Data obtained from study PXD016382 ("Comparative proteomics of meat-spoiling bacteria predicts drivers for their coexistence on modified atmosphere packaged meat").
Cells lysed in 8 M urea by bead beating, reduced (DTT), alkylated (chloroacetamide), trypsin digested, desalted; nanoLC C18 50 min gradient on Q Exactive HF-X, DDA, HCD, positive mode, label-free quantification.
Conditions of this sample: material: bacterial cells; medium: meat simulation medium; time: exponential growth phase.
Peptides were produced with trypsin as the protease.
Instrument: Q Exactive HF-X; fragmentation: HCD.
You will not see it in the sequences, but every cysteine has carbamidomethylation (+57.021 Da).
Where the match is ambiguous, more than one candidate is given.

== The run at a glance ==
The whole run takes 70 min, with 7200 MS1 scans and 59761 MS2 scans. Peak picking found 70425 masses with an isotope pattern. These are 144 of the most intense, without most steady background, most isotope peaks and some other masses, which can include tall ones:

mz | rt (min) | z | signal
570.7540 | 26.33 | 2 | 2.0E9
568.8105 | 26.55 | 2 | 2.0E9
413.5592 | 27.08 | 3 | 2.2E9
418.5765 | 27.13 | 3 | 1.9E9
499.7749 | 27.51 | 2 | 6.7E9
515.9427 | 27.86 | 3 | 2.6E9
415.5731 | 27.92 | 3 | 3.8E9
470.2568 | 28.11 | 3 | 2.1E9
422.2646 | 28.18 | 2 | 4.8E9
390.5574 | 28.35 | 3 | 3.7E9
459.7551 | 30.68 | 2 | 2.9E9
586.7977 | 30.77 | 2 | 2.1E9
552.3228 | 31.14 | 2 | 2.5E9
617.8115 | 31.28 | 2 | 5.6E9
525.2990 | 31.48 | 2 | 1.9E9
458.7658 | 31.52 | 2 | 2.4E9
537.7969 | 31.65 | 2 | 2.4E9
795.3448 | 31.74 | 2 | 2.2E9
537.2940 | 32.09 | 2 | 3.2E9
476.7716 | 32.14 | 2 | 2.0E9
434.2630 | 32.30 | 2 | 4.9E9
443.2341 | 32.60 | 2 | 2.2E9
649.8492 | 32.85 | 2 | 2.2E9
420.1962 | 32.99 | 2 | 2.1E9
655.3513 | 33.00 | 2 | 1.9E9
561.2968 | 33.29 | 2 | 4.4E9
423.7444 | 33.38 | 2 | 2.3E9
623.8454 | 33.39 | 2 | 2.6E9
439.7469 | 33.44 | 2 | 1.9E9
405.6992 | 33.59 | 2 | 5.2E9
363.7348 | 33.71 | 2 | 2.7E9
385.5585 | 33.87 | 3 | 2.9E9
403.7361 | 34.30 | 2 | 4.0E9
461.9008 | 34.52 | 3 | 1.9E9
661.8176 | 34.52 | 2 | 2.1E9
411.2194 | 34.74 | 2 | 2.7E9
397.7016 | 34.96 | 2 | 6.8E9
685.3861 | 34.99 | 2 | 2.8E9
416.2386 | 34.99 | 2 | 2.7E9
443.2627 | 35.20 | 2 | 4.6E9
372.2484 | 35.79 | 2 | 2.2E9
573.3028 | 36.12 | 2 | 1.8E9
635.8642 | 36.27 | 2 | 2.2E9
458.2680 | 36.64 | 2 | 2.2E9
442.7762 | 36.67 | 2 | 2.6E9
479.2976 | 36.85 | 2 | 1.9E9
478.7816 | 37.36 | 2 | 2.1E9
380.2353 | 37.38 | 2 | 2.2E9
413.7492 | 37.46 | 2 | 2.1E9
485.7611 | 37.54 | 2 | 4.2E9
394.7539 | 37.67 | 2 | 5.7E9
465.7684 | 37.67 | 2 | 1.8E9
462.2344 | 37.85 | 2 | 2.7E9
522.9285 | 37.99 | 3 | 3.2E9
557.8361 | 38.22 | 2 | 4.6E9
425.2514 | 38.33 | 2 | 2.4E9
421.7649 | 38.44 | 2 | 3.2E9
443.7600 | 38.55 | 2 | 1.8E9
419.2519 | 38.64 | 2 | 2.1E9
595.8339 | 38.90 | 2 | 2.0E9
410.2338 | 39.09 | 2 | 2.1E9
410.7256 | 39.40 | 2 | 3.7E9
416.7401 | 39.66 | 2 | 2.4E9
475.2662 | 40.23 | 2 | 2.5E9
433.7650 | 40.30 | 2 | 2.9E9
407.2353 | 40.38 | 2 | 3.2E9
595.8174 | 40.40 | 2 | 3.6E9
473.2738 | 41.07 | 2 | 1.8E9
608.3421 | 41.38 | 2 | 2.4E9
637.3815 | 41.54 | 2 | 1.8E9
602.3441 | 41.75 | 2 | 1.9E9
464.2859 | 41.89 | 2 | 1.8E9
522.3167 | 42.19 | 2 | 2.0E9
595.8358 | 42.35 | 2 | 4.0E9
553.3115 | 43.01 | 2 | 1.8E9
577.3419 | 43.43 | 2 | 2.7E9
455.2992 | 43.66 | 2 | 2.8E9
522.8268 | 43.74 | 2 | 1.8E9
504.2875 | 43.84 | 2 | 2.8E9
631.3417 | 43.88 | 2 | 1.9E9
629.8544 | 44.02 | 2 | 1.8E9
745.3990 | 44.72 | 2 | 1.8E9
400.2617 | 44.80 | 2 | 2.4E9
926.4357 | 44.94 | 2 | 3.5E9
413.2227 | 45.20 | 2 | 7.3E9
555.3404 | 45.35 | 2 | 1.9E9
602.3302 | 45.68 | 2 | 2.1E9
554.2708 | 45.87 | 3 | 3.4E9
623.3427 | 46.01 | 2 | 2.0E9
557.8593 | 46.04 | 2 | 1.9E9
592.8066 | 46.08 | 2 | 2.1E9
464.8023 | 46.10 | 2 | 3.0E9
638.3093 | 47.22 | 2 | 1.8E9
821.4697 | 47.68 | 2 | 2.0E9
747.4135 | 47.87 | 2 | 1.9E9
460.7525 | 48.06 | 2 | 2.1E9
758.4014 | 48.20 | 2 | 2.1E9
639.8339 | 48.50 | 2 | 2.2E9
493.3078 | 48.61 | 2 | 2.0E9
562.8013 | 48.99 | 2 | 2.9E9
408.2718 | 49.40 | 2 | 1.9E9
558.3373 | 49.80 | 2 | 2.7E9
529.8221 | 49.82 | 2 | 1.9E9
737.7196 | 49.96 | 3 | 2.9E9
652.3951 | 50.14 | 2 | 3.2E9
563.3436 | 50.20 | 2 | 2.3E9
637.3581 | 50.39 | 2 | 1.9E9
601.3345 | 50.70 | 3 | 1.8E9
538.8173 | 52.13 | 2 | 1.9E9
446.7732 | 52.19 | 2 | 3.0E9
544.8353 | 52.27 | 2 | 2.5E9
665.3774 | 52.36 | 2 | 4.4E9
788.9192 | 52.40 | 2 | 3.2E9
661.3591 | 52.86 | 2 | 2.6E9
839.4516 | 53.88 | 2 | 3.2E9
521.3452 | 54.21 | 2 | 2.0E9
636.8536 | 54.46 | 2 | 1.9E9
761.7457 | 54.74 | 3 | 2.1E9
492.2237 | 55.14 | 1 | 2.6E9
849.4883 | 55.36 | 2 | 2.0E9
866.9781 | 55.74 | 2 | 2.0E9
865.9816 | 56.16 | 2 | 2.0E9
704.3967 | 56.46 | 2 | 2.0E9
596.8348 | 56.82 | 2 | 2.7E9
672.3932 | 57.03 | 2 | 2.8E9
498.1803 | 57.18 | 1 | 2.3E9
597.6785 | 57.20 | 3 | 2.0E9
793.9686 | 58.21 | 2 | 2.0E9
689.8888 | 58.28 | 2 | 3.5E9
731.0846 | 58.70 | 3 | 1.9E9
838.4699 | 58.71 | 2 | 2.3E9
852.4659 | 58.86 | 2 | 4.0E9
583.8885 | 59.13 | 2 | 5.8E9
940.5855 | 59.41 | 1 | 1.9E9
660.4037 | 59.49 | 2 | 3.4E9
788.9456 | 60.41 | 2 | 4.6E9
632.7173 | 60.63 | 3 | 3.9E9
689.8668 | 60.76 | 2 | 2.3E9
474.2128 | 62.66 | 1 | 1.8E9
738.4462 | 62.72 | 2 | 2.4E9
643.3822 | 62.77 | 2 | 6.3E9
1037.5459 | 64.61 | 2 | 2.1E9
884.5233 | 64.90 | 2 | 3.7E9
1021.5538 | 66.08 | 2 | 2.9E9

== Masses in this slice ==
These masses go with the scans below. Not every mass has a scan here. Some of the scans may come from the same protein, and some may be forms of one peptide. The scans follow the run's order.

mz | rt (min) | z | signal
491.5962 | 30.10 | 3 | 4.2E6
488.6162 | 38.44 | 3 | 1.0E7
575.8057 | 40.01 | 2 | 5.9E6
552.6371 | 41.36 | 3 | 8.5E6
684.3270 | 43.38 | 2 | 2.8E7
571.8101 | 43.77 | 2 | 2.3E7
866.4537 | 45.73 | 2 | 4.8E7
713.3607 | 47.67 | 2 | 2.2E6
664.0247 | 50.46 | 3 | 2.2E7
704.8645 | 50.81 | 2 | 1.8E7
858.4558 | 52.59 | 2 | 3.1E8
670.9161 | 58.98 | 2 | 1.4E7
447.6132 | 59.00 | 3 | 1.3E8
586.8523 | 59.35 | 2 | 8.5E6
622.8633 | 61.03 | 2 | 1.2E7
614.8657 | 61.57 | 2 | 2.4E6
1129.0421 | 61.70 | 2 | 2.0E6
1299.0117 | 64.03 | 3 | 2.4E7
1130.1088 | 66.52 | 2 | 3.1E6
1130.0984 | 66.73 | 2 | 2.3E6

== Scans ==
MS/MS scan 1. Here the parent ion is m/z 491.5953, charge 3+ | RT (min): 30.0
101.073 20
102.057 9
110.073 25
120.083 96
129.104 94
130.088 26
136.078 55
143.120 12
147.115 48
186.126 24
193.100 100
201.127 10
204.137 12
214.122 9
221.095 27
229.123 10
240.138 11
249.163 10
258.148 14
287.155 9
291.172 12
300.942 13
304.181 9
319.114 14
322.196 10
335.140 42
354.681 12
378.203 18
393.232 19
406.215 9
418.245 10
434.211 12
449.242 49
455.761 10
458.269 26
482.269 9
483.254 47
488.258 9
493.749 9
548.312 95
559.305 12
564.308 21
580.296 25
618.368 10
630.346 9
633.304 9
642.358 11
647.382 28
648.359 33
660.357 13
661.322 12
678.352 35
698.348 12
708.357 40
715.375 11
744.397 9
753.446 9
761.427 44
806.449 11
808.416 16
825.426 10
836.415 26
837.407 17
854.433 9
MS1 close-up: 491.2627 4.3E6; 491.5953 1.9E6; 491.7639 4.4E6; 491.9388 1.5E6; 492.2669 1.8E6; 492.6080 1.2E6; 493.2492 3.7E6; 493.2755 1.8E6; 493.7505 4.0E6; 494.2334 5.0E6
Identified fragments: y1 +K 147.115, y5 564.308, y6 +N 678.352, y7 +F 825.426, b3 +IAH 322.196, b4 +A 393.232, b7 +PSA 648.359, y1-18 129.104, y1-17 130.088, y6-17 661.322, b3-18 304.181, b6-18 559.305, b7-18 630.346, Q immonium 101.073, H immonium 110.073, F immonium 120.083
Best hit: IAHAPSAFNSQTTK
Estimated confidence: 90%
Alternative assignments: none
Protein: Nitroreductase domain-containing protein (CNY62_02820, A0A1D2LTW5)

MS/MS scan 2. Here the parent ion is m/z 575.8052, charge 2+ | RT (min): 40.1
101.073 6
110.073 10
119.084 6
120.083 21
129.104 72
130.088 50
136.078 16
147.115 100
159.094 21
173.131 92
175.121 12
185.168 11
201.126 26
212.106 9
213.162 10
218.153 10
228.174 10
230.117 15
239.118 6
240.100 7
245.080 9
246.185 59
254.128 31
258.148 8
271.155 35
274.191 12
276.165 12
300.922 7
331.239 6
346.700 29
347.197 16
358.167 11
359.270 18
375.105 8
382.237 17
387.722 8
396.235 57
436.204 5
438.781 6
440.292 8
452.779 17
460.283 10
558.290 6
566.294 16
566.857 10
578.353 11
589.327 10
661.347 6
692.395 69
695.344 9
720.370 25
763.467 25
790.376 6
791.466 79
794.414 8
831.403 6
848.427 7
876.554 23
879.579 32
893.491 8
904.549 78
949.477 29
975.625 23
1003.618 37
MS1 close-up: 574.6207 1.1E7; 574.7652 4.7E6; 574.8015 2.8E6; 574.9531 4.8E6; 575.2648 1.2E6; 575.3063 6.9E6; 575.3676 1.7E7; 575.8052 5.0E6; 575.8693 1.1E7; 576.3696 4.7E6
Identified fragments: y1 +K 147.115, y3 +AE 347.197, y4 +L 460.283, y5 +E 589.327, y6 +M 720.370, y7 +Q 848.427, y8 +T 949.477, b2 +SI 201.126, y1-18 129.104, y1-17 130.088, y2-18 258.148, y7-17 831.403, a2 173.131, prec-18^2 566.294, Q immonium 101.073
Best hit: SITQMELAEK picked at isotope +1
Estimated confidence: 99%
Alternative assignments: none
Protein: MarR family transcriptional regulator (BTBSAS_160051, A0A1D2LJZ3)

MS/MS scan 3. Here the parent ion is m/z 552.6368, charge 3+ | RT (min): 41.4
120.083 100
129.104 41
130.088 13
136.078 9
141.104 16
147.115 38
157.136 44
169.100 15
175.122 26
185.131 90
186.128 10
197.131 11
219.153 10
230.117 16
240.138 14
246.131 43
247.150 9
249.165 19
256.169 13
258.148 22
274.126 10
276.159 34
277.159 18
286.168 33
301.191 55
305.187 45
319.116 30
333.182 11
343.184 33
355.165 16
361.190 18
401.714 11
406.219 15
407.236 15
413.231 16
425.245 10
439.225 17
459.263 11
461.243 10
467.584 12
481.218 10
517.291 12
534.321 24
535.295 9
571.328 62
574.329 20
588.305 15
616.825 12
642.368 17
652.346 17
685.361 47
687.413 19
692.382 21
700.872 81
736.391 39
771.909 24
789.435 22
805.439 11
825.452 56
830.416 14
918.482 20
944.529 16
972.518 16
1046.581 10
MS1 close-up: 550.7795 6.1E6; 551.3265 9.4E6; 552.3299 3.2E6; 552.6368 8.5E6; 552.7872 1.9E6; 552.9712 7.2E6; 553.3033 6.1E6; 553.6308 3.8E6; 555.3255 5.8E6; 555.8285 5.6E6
Identified fragments: y1 +R 175.122, y3 +AD 361.190, y5 +PI 571.328, y5^2 286.168, y6 +A 642.368, y7 +F 789.435, y8 +E 918.482, y9 +K 1046.581, y11^2 +GE 616.825, y12^2 +A 652.346, y13^2 +P 700.872, y13^3 467.584, y14^2 +A 736.391, y15^2 +A 771.909, b2 +IA 185.131, b3 +A 256.169, y5-18^2 277.159, a2 157.136, internal-AP-28 141.104, internal-AP 169.100, internal-AAP 240.138, internal-EK 258.148, internal-PAGE 355.165, F immonium 120.083
Best hit: IAAPAGEKEFAPIADR
Estimated confidence: 99%
Alternative assignments: none
Protein: Nitroreductase domain-containing protein (CNY62_02820, A0A1D2LTW5)

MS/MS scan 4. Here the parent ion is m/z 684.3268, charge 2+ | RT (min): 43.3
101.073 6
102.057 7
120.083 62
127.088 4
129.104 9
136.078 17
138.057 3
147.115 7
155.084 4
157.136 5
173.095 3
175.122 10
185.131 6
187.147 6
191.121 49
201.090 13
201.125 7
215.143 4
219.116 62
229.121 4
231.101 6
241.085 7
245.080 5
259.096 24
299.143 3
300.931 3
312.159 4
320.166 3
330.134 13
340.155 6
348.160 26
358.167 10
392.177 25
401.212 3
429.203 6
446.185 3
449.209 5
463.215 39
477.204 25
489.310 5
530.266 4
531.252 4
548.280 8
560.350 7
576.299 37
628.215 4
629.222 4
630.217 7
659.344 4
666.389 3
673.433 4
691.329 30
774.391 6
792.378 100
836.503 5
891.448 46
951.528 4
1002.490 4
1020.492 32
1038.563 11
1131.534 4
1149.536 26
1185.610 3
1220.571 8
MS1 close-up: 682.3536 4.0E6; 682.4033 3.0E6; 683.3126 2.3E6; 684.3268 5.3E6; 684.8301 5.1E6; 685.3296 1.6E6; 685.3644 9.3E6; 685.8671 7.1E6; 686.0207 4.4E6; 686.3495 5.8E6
Identified fragments: y1 +R 175.122, y3 +GC 392.177, y4 +A 463.215, y5 +I 576.299, y6 +D 691.329, y7 +T 792.378, y8 +V 891.448, y9 +E 1020.492, y10 +E 1149.536, y11 +A 1220.571, b2 +FA 219.116, b3 +E 348.160, b4 +E 477.204, y4-17 446.185, y9-18 1002.490, y10-18 1131.534, a2 191.121, a3 320.166, a4 449.209, internal-IA-28 157.136, internal-AE-28 173.095, internal-IA 185.131, internal-AE 201.090, internal-VT 201.125, internal-EV 229.121, internal-EE-28 231.101, internal-EE-18 241.085, internal-EE 259.096, internal-AEE 330.134, internal-EEV-18 340.155, internal-EEV 358.167, internal-AEEV 429.203, E immonium 102.057, F immonium 120.083
Best hit: FAEEVTDIAGCR
Estimated confidence: 99%
Alternative assignments: none
Protein: GTP diphosphokinase (relP, A0A1D2LK92)

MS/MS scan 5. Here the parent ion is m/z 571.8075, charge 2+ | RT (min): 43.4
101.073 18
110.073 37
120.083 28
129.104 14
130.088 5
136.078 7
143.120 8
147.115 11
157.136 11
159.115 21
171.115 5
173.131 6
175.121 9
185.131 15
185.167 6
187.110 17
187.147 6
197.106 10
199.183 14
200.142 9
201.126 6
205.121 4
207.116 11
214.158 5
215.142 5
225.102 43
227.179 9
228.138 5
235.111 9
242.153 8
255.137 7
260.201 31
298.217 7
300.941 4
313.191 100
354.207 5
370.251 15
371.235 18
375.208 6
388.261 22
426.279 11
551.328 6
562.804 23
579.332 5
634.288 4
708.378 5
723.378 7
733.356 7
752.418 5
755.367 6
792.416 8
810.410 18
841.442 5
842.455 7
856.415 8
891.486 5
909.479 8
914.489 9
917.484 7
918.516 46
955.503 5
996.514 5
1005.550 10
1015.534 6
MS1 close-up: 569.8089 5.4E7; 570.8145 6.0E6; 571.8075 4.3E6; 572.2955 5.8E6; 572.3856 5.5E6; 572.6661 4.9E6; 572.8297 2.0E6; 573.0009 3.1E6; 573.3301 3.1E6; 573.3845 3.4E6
Identified fragments: y1 +R 175.121, y5 579.332, y6 +E 708.378, y8 +PI 918.516, y9 +S 1005.550, b2 +HS 225.102, b7-18 792.416, a2 197.106, prec-18^2 562.804, H immonium 110.073, F immonium 120.083
Best hit: HSPIEFVTGR
Estimated confidence: 99%
Alternative assignments: none
Protein: GTP diphosphokinase (relP, A0A1D2LK92)

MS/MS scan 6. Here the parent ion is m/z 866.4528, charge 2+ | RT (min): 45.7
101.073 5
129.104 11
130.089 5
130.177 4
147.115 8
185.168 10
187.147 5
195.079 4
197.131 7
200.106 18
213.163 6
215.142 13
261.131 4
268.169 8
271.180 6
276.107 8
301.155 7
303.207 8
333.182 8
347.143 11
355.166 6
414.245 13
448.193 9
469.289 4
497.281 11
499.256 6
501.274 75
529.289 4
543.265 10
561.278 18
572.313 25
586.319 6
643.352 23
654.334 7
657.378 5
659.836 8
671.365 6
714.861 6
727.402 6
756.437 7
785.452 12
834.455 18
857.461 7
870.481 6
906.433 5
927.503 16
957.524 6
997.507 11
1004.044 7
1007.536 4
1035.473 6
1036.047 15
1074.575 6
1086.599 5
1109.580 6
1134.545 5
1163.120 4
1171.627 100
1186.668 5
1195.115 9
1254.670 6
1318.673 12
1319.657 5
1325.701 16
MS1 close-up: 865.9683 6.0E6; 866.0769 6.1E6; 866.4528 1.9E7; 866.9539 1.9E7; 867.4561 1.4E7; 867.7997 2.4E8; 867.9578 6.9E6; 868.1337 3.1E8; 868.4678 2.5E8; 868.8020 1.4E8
Identified fragments: y1 +K 147.115, y3 +GE 333.182, y5 +PA 501.274, y6 +A 572.313, y7 +A 643.352, y8 +I 756.437, y9 +N 870.481, y10 +G 927.503, y11 +F 1074.575, y12 +P 1171.627, y12^2 586.319, y13 +M(+15.99) 1318.673, y13^2 659.836, b2 +LT 215.142, b4 +AQ 414.245, b5 +M(+15.99) 561.278, y1-18 129.104, y1-17 130.089, y13-64 1254.670, y14-18^2 714.861, b2-18 197.131, b3-18 268.169, b5-64 497.281, b5-18 543.265, a2 187.147, prec-64^2 834.455, internal-AQ 200.106, internal-QM(+15.99) 276.107, internal-TAQ 301.155, internal-AQM(+15.99) 347.143, internal-PAGE 355.166, internal-TAQM(+15.99) 448.193, internal-PFGNI 529.289, Q immonium 101.073
Best hit: LTAQM(+15.99)PFGNIAAPAGEK
Estimated confidence: 99%
Alternative assignments: none
Protein: Nitroreductase domain-containing protein (CNY62_02820, A0A1D2LTW5)

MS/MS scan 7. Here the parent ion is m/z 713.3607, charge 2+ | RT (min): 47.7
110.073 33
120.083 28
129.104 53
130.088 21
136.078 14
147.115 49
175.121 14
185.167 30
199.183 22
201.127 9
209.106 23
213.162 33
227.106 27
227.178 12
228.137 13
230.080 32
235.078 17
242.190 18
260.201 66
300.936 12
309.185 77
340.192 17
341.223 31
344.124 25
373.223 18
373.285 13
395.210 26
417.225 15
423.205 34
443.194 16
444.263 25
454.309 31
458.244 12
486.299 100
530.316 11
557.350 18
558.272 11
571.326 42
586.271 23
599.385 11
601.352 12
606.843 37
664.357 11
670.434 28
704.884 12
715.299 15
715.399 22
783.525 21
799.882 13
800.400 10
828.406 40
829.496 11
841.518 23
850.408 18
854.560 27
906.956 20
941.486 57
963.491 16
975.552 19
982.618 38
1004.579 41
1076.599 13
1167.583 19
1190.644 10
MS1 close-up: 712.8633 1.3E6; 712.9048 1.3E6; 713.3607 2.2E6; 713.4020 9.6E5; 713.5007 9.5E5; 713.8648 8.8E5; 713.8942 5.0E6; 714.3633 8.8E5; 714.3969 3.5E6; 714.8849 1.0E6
Identified fragments: y1 +R 175.121, y3 +QN 417.225, y4 +I 530.316, y5 +A 601.352, y6 +N 715.399, y8 +FL 975.552, y9 +T 1076.599, y10 +N 1190.644, b2 +M(+15.99)S 235.078, F immonium 120.083
Best hit: M(+15.99)SNTFLNAIQNR picked at isotope +1
Estimated confidence: 90%
Alternative assignments: none
Protein: Nitroreductase domain-containing protein (CNY62_02820, A0A1D2LTW5)

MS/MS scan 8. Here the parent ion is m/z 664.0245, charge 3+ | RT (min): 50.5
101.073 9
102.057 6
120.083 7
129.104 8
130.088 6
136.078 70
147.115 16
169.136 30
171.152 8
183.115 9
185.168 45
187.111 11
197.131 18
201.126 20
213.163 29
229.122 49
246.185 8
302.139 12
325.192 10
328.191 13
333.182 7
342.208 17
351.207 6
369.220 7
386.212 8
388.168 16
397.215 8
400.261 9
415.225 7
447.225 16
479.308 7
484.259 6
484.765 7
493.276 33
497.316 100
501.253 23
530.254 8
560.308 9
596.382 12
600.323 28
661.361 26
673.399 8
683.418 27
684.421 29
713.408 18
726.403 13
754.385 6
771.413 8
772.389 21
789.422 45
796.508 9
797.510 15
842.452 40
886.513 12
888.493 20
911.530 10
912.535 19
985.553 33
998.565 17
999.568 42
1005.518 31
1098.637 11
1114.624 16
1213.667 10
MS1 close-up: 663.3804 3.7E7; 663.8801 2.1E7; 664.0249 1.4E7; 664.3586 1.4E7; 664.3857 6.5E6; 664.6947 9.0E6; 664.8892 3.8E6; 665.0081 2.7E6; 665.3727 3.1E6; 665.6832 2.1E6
Identified fragments: y1 +K 147.115, y3 +GE 333.182, y4 +N 447.225, y5 +I 560.308, y6 +T 661.361, y7 +Q 789.422, y8 +V 888.493, y9 +P 985.553, y9^2 493.276, b3 +SYH 388.168, b4 +L 501.253, b5 +V 600.323, b6 +I 713.408, b7 +E 842.452, b8 +Y 1005.518, y1-18 129.104, y1-17 130.088, y7-18 771.413, y7-17 772.389, y7-18^2 386.212, y9-17^2 484.765, internal-PVQ 325.192, internal-VIE 342.208, Q immonium 101.073, E immonium 102.057, Y immonium 136.078
Best hit: SYHLVIEYPVQTINGEK
Estimated confidence: 99%
Alternative assignments: none
Protein: GTP diphosphokinase (relP, A0A1D2LK92)
Further peaks fit a co-eluting peptide: LDVSDLSVPPGVK (2+), giving b2 229.122, y2 246.185, b3 328.191, y4 400.261, b4 415.225, y5 497.316, b5 530.254, y6 596.382, y7 683.418, y8 796.508, y9 911.530, y10 998.565

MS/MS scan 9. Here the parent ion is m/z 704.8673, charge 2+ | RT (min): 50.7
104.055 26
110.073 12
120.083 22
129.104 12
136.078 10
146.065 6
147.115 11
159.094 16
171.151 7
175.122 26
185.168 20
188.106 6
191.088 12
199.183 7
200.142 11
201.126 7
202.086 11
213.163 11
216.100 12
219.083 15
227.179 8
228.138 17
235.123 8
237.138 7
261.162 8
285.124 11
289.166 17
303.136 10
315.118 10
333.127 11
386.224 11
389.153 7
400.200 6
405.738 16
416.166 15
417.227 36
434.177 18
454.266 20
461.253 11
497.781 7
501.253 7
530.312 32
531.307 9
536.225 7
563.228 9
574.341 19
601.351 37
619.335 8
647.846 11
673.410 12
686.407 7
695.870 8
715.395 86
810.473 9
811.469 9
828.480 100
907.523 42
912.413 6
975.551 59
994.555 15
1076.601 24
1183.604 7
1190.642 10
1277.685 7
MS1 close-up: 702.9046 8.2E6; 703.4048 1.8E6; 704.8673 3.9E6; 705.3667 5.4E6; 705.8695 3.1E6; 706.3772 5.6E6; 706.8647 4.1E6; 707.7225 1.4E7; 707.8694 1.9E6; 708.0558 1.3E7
Identified fragments: y1 +R 175.122, y2 +N 289.166, y3 +Q 417.227, y4 +I 530.312, y5 +A 601.351, y6 +N 715.395, y7 +L 828.480, y8 +F 975.551, y9 +T 1076.601, y10 +N 1190.642, y11 +S 1277.685, b2 +MS 219.083, b3 +N 333.127, b4 +T 434.177, y3-17 400.200, b3-18 315.118, b4-18 416.166, a2 191.088, internal-NT-28 188.106, internal-LN-28 200.142, internal-SN 202.086, internal-NT 216.100, internal-LN 228.138, internal-FL 261.162, internal-SNT-18 285.124, internal-SNT 303.136, M immonium 104.055, F immonium 120.083
Best hit: MSNTFLNAIQNR
Estimated confidence: 99%
Alternative assignments: none
Protein: Nitroreductase domain-containing protein (CNY62_02820, A0A1D2LTW5)

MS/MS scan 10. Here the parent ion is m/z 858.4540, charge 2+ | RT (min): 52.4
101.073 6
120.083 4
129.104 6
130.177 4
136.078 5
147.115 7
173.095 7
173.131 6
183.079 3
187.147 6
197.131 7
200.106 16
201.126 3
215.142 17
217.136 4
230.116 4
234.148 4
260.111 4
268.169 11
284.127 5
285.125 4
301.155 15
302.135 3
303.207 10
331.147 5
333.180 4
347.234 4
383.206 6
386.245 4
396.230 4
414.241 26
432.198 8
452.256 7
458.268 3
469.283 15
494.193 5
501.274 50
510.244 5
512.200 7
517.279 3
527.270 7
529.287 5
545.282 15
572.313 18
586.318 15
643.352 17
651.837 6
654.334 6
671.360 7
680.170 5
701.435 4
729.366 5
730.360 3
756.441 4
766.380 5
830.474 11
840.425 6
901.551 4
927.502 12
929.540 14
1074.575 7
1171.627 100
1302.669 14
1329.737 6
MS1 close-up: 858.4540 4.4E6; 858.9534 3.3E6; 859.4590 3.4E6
Compared with scan 6, the neutral mass is about 16.00 Da lighter. Shared peaks include that scan's y5, y6, y7, y8, y10, y11, y12 and y12^2. Moved by the same mass, divided by the ion's charge: scan 6's b5 to 545.282, y13 to 1302.669, y13^2 to 651.837.
Identified fragments: y1 +K 147.115, y3 +GE 333.180, y5 +PA 501.274, y6 +A 572.313, y7 +A 643.352, y8 +I 756.441, y10 +GN 927.502, y11 +F 1074.575, y12 +P 1171.627, y12^2 586.318, y13 +M 1302.669, y13^2 651.837, b2 +LT 215.142, b4 +AQ 414.241, b5 +M 545.282, y1-18 129.104, b2-18 197.131, b3-18 268.169, b4-18 396.230, b5-18 527.270, a2 187.147, a4 386.245, internal-TA 173.095, internal-AQ 200.106, internal-QM 260.111, internal-TAQ 301.155, internal-AQM 331.147, internal-TAQM 432.198, internal-PFGNI 529.287, Q immonium 101.073, F immonium 120.083
Best hit: LTAQMPFGNIAAPAGEK
Estimated confidence: 99%
Alternative assignments: none
Protein: Nitroreductase domain-containing protein (CNY62_02820, A0A1D2LTW5)

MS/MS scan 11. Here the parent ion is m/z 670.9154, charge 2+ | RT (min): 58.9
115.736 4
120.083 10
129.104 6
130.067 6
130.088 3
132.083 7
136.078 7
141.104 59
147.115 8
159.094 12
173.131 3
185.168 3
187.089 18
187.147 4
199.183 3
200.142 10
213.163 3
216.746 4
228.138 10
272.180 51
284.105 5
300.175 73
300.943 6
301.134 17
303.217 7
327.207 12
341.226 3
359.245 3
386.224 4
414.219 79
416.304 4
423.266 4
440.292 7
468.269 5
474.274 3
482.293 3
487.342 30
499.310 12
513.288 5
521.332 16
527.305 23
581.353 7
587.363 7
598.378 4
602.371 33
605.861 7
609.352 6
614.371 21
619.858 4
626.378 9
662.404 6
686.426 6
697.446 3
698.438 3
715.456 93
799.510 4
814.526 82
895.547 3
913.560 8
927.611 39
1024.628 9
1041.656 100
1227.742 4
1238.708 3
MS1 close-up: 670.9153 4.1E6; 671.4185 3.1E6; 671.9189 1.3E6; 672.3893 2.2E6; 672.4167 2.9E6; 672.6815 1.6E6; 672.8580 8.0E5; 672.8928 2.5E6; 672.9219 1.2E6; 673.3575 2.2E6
Identified fragments: y1 +K 147.115, y2 +R 303.217, y3 +L 416.304, y4 +A 487.342, y5 +D 602.371, y6 +L 715.456, y7 +V 814.526, y8 +L 927.611, y9 +N 1041.656, y9^2 521.332, y10 +W 1227.742, y10^2 614.371, b2 +LW 300.175, b3 +N 414.219, b4 +L 527.305, b5 +V 626.378, y1-18 129.104, y1-17 130.088, y6-18 697.446, y9-17 1024.628, y10-17^2 605.861, b5-17 609.352, a2 272.180, a3 386.224, a4 499.310, a5 598.378, prec-17^2 662.404, internal-LV-28 185.168, internal-NL-28 200.142, internal-LV 213.163, internal-NL 228.138, internal-WN 301.134, internal-NLV 327.207, internal-NLVL 440.292, internal-WNLV 513.288, W immonium 159.094
Best hit: LWNLVLDALRK
Estimated confidence: 99%
Alternative assignments: none
Protein: Nitroreductase domain-containing protein (CNY62_02820, A0A1D2LTW5)

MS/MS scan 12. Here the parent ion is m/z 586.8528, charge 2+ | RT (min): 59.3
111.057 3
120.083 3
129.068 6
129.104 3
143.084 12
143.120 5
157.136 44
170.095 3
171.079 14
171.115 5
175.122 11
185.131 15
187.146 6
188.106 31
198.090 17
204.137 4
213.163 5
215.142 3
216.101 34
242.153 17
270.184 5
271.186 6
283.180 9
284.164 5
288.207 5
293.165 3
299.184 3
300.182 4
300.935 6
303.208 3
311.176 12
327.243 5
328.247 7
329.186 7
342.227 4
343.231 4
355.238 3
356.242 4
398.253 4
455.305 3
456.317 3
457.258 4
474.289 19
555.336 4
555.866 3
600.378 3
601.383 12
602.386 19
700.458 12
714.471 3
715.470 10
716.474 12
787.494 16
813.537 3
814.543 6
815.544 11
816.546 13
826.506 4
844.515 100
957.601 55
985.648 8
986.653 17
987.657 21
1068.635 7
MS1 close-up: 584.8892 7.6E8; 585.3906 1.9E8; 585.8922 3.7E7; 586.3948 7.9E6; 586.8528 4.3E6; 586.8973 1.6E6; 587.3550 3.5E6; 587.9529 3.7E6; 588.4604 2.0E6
Identified fragments: y1 +R 175.122, y2 +L 288.207, y3 +W 474.289, y5 +LI 700.458, y6 +S 787.494, y7 +G 844.515, y8 +L 957.601, b2 +NT 216.101, b3 +L 329.186, y3-17 457.258, y7-18 826.506, b2-18 198.090, b3-18 311.176, a2 188.106, internal-LG-28 143.120, internal-LG 171.115, internal-TL-28 187.146, internal-TL 215.142
Best hit: NTLGSLIWLR
Estimated confidence: 99%
Alternative assignments: none
Protein: MarR family transcriptional regulator (BTBSAS_160051, A0A1D2LJZ3)

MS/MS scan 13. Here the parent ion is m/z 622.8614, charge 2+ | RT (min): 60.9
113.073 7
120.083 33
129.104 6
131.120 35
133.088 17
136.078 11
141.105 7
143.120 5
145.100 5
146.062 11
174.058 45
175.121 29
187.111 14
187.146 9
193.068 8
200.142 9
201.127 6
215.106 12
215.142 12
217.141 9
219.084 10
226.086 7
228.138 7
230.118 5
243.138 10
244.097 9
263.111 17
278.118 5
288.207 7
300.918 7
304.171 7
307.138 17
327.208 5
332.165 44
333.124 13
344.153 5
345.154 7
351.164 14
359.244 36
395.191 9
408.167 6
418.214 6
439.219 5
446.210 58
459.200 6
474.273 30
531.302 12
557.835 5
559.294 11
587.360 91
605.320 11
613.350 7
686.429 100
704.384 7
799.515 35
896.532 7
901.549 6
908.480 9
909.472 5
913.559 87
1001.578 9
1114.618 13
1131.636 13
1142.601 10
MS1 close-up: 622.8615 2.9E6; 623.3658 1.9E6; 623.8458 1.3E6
Identified fragments: y1 +R 175.121, y2 +L 288.207, y3 +A 359.244, y4 +D 474.273, y5 +L 587.360, y6 +V 686.429, y7 +L 799.515, y8 +N 913.559, y9 +W(+31.99) 1131.636, b2 +LW(+31.99) 332.165, b3 +N 446.210, b4 +L 559.294, y8-17 896.532, a2 304.171, a3 418.214, a4 531.302, internal-NL-28 200.142, internal-NL 228.138, internal-NLV 327.208, internal-W(+31.99)N 333.124
Best hit: LW(+31.99)NLVLDALR
Estimated confidence: 90%
Alternative assignments: none
Protein: Nitroreductase domain-containing protein (CNY62_02820, A0A1D2LTW5)

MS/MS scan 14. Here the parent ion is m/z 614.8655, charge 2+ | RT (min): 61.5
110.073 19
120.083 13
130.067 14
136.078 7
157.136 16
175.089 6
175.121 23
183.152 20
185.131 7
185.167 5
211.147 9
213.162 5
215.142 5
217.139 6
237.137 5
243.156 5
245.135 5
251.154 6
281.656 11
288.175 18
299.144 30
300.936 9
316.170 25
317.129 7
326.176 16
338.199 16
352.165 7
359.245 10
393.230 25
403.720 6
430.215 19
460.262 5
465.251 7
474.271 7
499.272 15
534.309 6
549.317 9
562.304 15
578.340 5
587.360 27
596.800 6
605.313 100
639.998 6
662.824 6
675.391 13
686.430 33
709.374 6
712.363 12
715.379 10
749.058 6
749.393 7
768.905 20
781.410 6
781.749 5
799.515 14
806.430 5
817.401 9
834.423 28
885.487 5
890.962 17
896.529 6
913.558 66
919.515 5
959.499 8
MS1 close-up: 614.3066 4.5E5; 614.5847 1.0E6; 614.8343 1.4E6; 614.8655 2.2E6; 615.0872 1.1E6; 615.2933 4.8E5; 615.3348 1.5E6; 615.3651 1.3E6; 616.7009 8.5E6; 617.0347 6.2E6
Relative to scan 13, this peptide measures about 15.99 Da lighter. Recurring here: scan 13's y1, y3, y4, y5, y6, y7 and y8. Moved by the same mass: scan 13's b2 to 316.170, b3 to 430.215.
Identified fragments: y1 +R 175.121, y3 +AL 359.245, y4 +D 474.271, y5 +L 587.360, y6 +V 686.430, y7 +L 799.515, y8 +N 913.558, b2 +LW(+15.99) 316.170, b3 +N 430.215, y8-17 896.529, y9-18^2 549.317, a2 288.175
Best hit: LW(+15.99)NLVLDALR
Estimated confidence: 75%
Alternative assignments: none
Protein: Nitroreductase domain-containing protein (CNY62_02820, A0A1D2LTW5), if the peptide is right

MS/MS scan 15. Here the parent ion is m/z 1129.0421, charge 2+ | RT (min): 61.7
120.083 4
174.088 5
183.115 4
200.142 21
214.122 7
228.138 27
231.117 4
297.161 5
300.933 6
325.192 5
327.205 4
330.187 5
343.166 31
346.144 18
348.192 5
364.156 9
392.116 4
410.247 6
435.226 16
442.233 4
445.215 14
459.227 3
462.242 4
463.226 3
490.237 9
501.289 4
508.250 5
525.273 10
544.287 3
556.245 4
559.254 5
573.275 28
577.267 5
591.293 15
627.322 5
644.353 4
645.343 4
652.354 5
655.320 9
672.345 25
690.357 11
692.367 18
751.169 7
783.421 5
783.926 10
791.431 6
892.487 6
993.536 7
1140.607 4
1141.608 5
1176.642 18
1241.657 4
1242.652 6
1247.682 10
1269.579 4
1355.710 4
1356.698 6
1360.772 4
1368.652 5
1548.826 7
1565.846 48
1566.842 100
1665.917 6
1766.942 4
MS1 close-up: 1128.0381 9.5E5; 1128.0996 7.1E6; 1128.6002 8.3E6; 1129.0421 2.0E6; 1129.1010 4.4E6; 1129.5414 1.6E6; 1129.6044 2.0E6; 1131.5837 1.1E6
Identified fragments: y10 1176.642, y11 +A 1247.682, y12 +L 1360.772, b3 +M(+15.99)ED 392.116, F immonium 120.083
Best hit: M(+15.99)EDWDGFLAPYQQTVAELK
Estimated confidence: 60%
Alternative assignments: none
Protein: GTP diphosphokinase (relP, A0A1D2LK92), if the peptide is right

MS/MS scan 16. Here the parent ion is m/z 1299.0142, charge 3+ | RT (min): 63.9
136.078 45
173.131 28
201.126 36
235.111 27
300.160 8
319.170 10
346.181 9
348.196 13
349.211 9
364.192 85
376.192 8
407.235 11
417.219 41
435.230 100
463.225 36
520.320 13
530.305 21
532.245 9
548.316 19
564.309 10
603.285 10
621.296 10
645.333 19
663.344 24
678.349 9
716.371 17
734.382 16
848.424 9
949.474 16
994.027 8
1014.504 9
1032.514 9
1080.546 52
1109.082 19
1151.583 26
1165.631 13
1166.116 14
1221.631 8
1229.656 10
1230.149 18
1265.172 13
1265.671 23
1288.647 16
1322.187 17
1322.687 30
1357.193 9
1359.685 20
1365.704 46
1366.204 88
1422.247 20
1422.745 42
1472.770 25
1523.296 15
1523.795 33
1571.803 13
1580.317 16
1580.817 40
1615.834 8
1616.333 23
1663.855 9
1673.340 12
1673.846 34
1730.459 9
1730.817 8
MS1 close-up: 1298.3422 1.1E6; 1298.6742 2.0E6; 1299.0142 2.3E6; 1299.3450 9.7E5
Identified fragments: y3 +TTK 349.211, y5 +SQ 564.309, y6 +N 678.349, y10 1080.546, y11 +A 1151.583, y12 +H 1288.647, y13 +A 1359.685, y14 +I 1472.770, y19^2 994.027, y21^2 +TE 1109.082, y23^2 +QI 1229.656, y24^2 +A 1265.172, y25^2 +N 1322.187, y26^2 +S 1365.704, y27^2 +L 1422.247, y29^2 +TT 1523.296, y30^2 +N 1580.317, y31^2 +A 1615.834, y32^2 +D 1673.340, b2 +SI 201.126, b3 +Y 364.192, b4 +A 435.230, b5 +L 548.316, b6 +D 663.344, b7 +A 734.382, b8 +N 848.424, b9 +T 949.474, y26-17^2 1357.193, y30-17^2 1571.803, b3-18 346.181, b4-18 417.219, b5-18 530.305, b6-18 645.333, b7-18 716.371, b10-18 1032.514, a2 173.131, a4 407.235, a5 520.320, internal-YA 235.111, internal-ALD 300.160, internal-IYA 348.196, internal-YALD 463.225, Y immonium 136.078, y23^2 M+1 1230.149, y24^2 M+1 1265.671, y25^2 M+1 1322.687, y26^2 M+1 1366.204, y27^2 M+1 1422.745, y29^2 M+1 1523.795, y30^2 M+1 1580.817, y31^2 M+1 1616.333, y32^2 M+1 1673.846
Best hit: SIYALDANTTLSNAQITETIQTAIAHAPSAFNSQTTK picked at isotope +2
Estimated confidence: 95%
Alternative assignments: none
Protein: Nitroreductase domain-containing protein (CNY62_02820, A0A1D2LTW5)

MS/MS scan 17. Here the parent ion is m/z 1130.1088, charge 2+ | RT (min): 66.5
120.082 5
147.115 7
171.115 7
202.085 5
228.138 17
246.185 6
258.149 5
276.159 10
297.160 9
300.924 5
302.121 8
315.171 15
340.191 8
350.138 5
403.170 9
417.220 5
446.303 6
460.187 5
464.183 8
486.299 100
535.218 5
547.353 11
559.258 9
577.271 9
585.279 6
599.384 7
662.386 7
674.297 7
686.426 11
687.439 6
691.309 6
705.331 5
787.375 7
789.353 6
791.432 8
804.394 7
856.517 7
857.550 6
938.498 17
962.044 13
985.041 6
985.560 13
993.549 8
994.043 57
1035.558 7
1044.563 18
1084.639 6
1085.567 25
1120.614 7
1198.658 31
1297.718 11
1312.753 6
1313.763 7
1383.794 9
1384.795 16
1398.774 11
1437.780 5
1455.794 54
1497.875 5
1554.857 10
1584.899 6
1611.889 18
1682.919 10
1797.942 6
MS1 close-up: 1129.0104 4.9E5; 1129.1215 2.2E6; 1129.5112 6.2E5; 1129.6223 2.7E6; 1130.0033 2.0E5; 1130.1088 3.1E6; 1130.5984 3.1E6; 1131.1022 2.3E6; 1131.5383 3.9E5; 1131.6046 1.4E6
Identified fragments: y1 +K 147.115, y2 +V 246.185, y4 +SI 446.303, y5 +T 547.353, y6 +D 662.386, y7 +E 791.432, y8 +F 938.498, y9 +F 1085.567, y10 +L 1198.658, y11 +V 1297.718, y12 +T 1398.774, y13 +G 1455.794, y14 +V 1554.857, y15 +G 1611.889, y16 +A 1682.919, y17 +D 1797.942, b2 +IN 228.138, b3 +S 315.171, b5 +FD 577.271, b7 +AG 705.331, b8 +V 804.394, y13-18 1437.780, b3-18 297.160, b5-18 559.258, b8-17 787.375, internal-NS 202.085, internal-VGT 258.149, internal-SFD 350.138, internal-NSFD 464.183, F immonium 120.082
Best hit: INSFDAGVGTVLFFEDTSIVK
Estimated confidence: 90%
Alternative assignments: none
Protein: Nitroreductase domain-containing protein (CNY62_02820, A0A1D2LTW5)

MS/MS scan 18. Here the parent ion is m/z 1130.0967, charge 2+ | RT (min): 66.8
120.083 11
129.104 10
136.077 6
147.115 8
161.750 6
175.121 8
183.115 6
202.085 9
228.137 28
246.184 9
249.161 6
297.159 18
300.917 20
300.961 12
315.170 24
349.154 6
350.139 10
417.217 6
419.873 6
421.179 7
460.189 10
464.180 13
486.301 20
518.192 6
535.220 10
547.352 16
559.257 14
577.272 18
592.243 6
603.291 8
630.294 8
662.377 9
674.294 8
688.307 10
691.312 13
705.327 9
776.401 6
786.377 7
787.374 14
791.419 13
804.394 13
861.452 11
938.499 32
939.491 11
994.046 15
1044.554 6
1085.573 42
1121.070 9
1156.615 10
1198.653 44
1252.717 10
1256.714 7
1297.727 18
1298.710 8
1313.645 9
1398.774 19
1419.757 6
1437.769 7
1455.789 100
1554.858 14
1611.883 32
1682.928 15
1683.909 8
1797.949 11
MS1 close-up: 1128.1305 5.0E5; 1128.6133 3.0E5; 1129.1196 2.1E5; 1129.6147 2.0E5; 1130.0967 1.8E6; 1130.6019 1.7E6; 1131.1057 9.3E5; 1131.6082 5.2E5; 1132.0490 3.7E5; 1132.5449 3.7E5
The same precursor as scan 17 and at about the same time. Recurring here: that scan's y10, y11, y12, y13, y14, y15, y16 and y17.
Identified fragments: y1 +K 147.115, y2 +V 246.184, y5 +TSI 547.352, y6 +D 662.377, y7 +E 791.419, y8 +F 938.499, y9 +F 1085.573, y10 +L 1198.653, y11 +V 1297.727, y12 +T 1398.774, y13 +G 1455.789, y14 +V 1554.858, y15 +G 1611.883, y16 +A 1682.928, y17 +D 1797.949, b2 +IN 228.137, b3 +S 315.170, b5 +FD 577.272, b7 +AG 705.327, b8 +V 804.394, y1-18 129.104, y13-18 1437.769, b3-18 297.159, b5-18 559.257, b6-18 630.294, b7-17 688.307, b8-18 786.377, b8-17 787.374, b12-18 1156.615, a8 776.401, prec-18^2 1121.070, internal-NS 202.085, internal-NSF 349.154, internal-SFD 350.139, internal-SFDA 421.179, internal-NSFD 464.180, F immonium 120.083
Best hit: INSFDAGVGTVLFFEDTSIVK
Estimated confidence: 99%
Alternative assignments: none
Protein: Nitroreductase domain-containing protein (CNY62_02820, A0A1D2LTW5)

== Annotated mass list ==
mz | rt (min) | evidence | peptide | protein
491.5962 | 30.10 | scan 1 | IAHAPSAFNSQTTK | Nitroreductase domain-containing protein (A0A1D2LTW5)
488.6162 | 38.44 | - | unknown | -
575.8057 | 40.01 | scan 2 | SITQMELAEK picked at isotope +1 | MarR family transcriptional regulator (A0A1D2LJZ3)
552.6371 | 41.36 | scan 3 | IAAPAGEKEFAPIADR | Nitroreductase domain-containing protein (A0A1D2LTW5)
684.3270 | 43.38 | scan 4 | FAEEVTDIAGCR | relP
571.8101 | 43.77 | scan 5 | HSPIEFVTGR | relP
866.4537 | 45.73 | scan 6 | LTAQM(+15.99)PFGNIAAPAGEK | Nitroreductase domain-containing protein (A0A1D2LTW5)
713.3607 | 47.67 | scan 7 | M(+15.99)SNTFLNAIQNR picked at isotope +1 | Nitroreductase domain-containing protein (A0A1D2LTW5)
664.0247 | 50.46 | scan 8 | SYHLVIEYPVQTINGEK | relP
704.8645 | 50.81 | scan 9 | MSNTFLNAIQNR | Nitroreductase domain-containing protein (A0A1D2LTW5)
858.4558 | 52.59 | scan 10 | LTAQMPFGNIAAPAGEK | Nitroreductase domain-containing protein (A0A1D2LTW5)
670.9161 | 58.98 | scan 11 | LWNLVLDALRK | Nitroreductase domain-containing protein (A0A1D2LTW5)
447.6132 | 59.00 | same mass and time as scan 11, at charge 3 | LWNLVLDALRK | Nitroreductase domain-containing protein (A0A1D2LTW5)
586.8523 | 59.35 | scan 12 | NTLGSLIWLR | MarR family transcriptional regulator (A0A1D2LJZ3)
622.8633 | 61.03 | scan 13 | LW(+31.99)NLVLDALR | Nitroreductase domain-containing protein (A0A1D2LTW5)
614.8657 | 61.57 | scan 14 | LW(+15.99)NLVLDALR (uncertain) | Nitroreductase domain-containing protein (A0A1D2LTW5), if the peptide is right
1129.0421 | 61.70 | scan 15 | M(+15.99)EDWDGFLAPYQQTVAELK (uncertain) | relP, if the peptide is right
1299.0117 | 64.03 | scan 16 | SIYALDANTTLSNAQITETIQTAIAHAPSAFNSQTTK picked at isotope +2 | Nitroreductase domain-containing protein (A0A1D2LTW5)
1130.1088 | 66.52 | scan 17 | INSFDAGVGTVLFFEDTSIVK | Nitroreductase domain-containing protein (A0A1D2LTW5)
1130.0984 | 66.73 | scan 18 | INSFDAGVGTVLFFEDTSIVK | Nitroreductase domain-containing protein (A0A1D2LTW5)

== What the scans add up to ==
- Scans 1, 3, 6, 7, 9, 10, 11, 13, 16, 17 and 18: 8 peptides of Nitroreductase domain-containing protein (CNY62_02820, A0A1D2LTW5). These scans cover residues 1-12, 14-50, 62-72, 86-106 and 170-194 of its 200 residues. Scan 14 may belong here too.
- Scans 2 and 12: 2 peptides of MarR family transcriptional regulator (BTBSAS_160051, A0A1D2LJZ3). These scans cover residues 4-13 and 50-59 of its 143 residues.
- Scans 4, 5 and 8: 3 peptides of GTP diphosphokinase (relP, A0A1D2LK92). These scans cover residues 35-44, 65-76 and 117-133 of its 216 residues. Scan 15 may belong here too.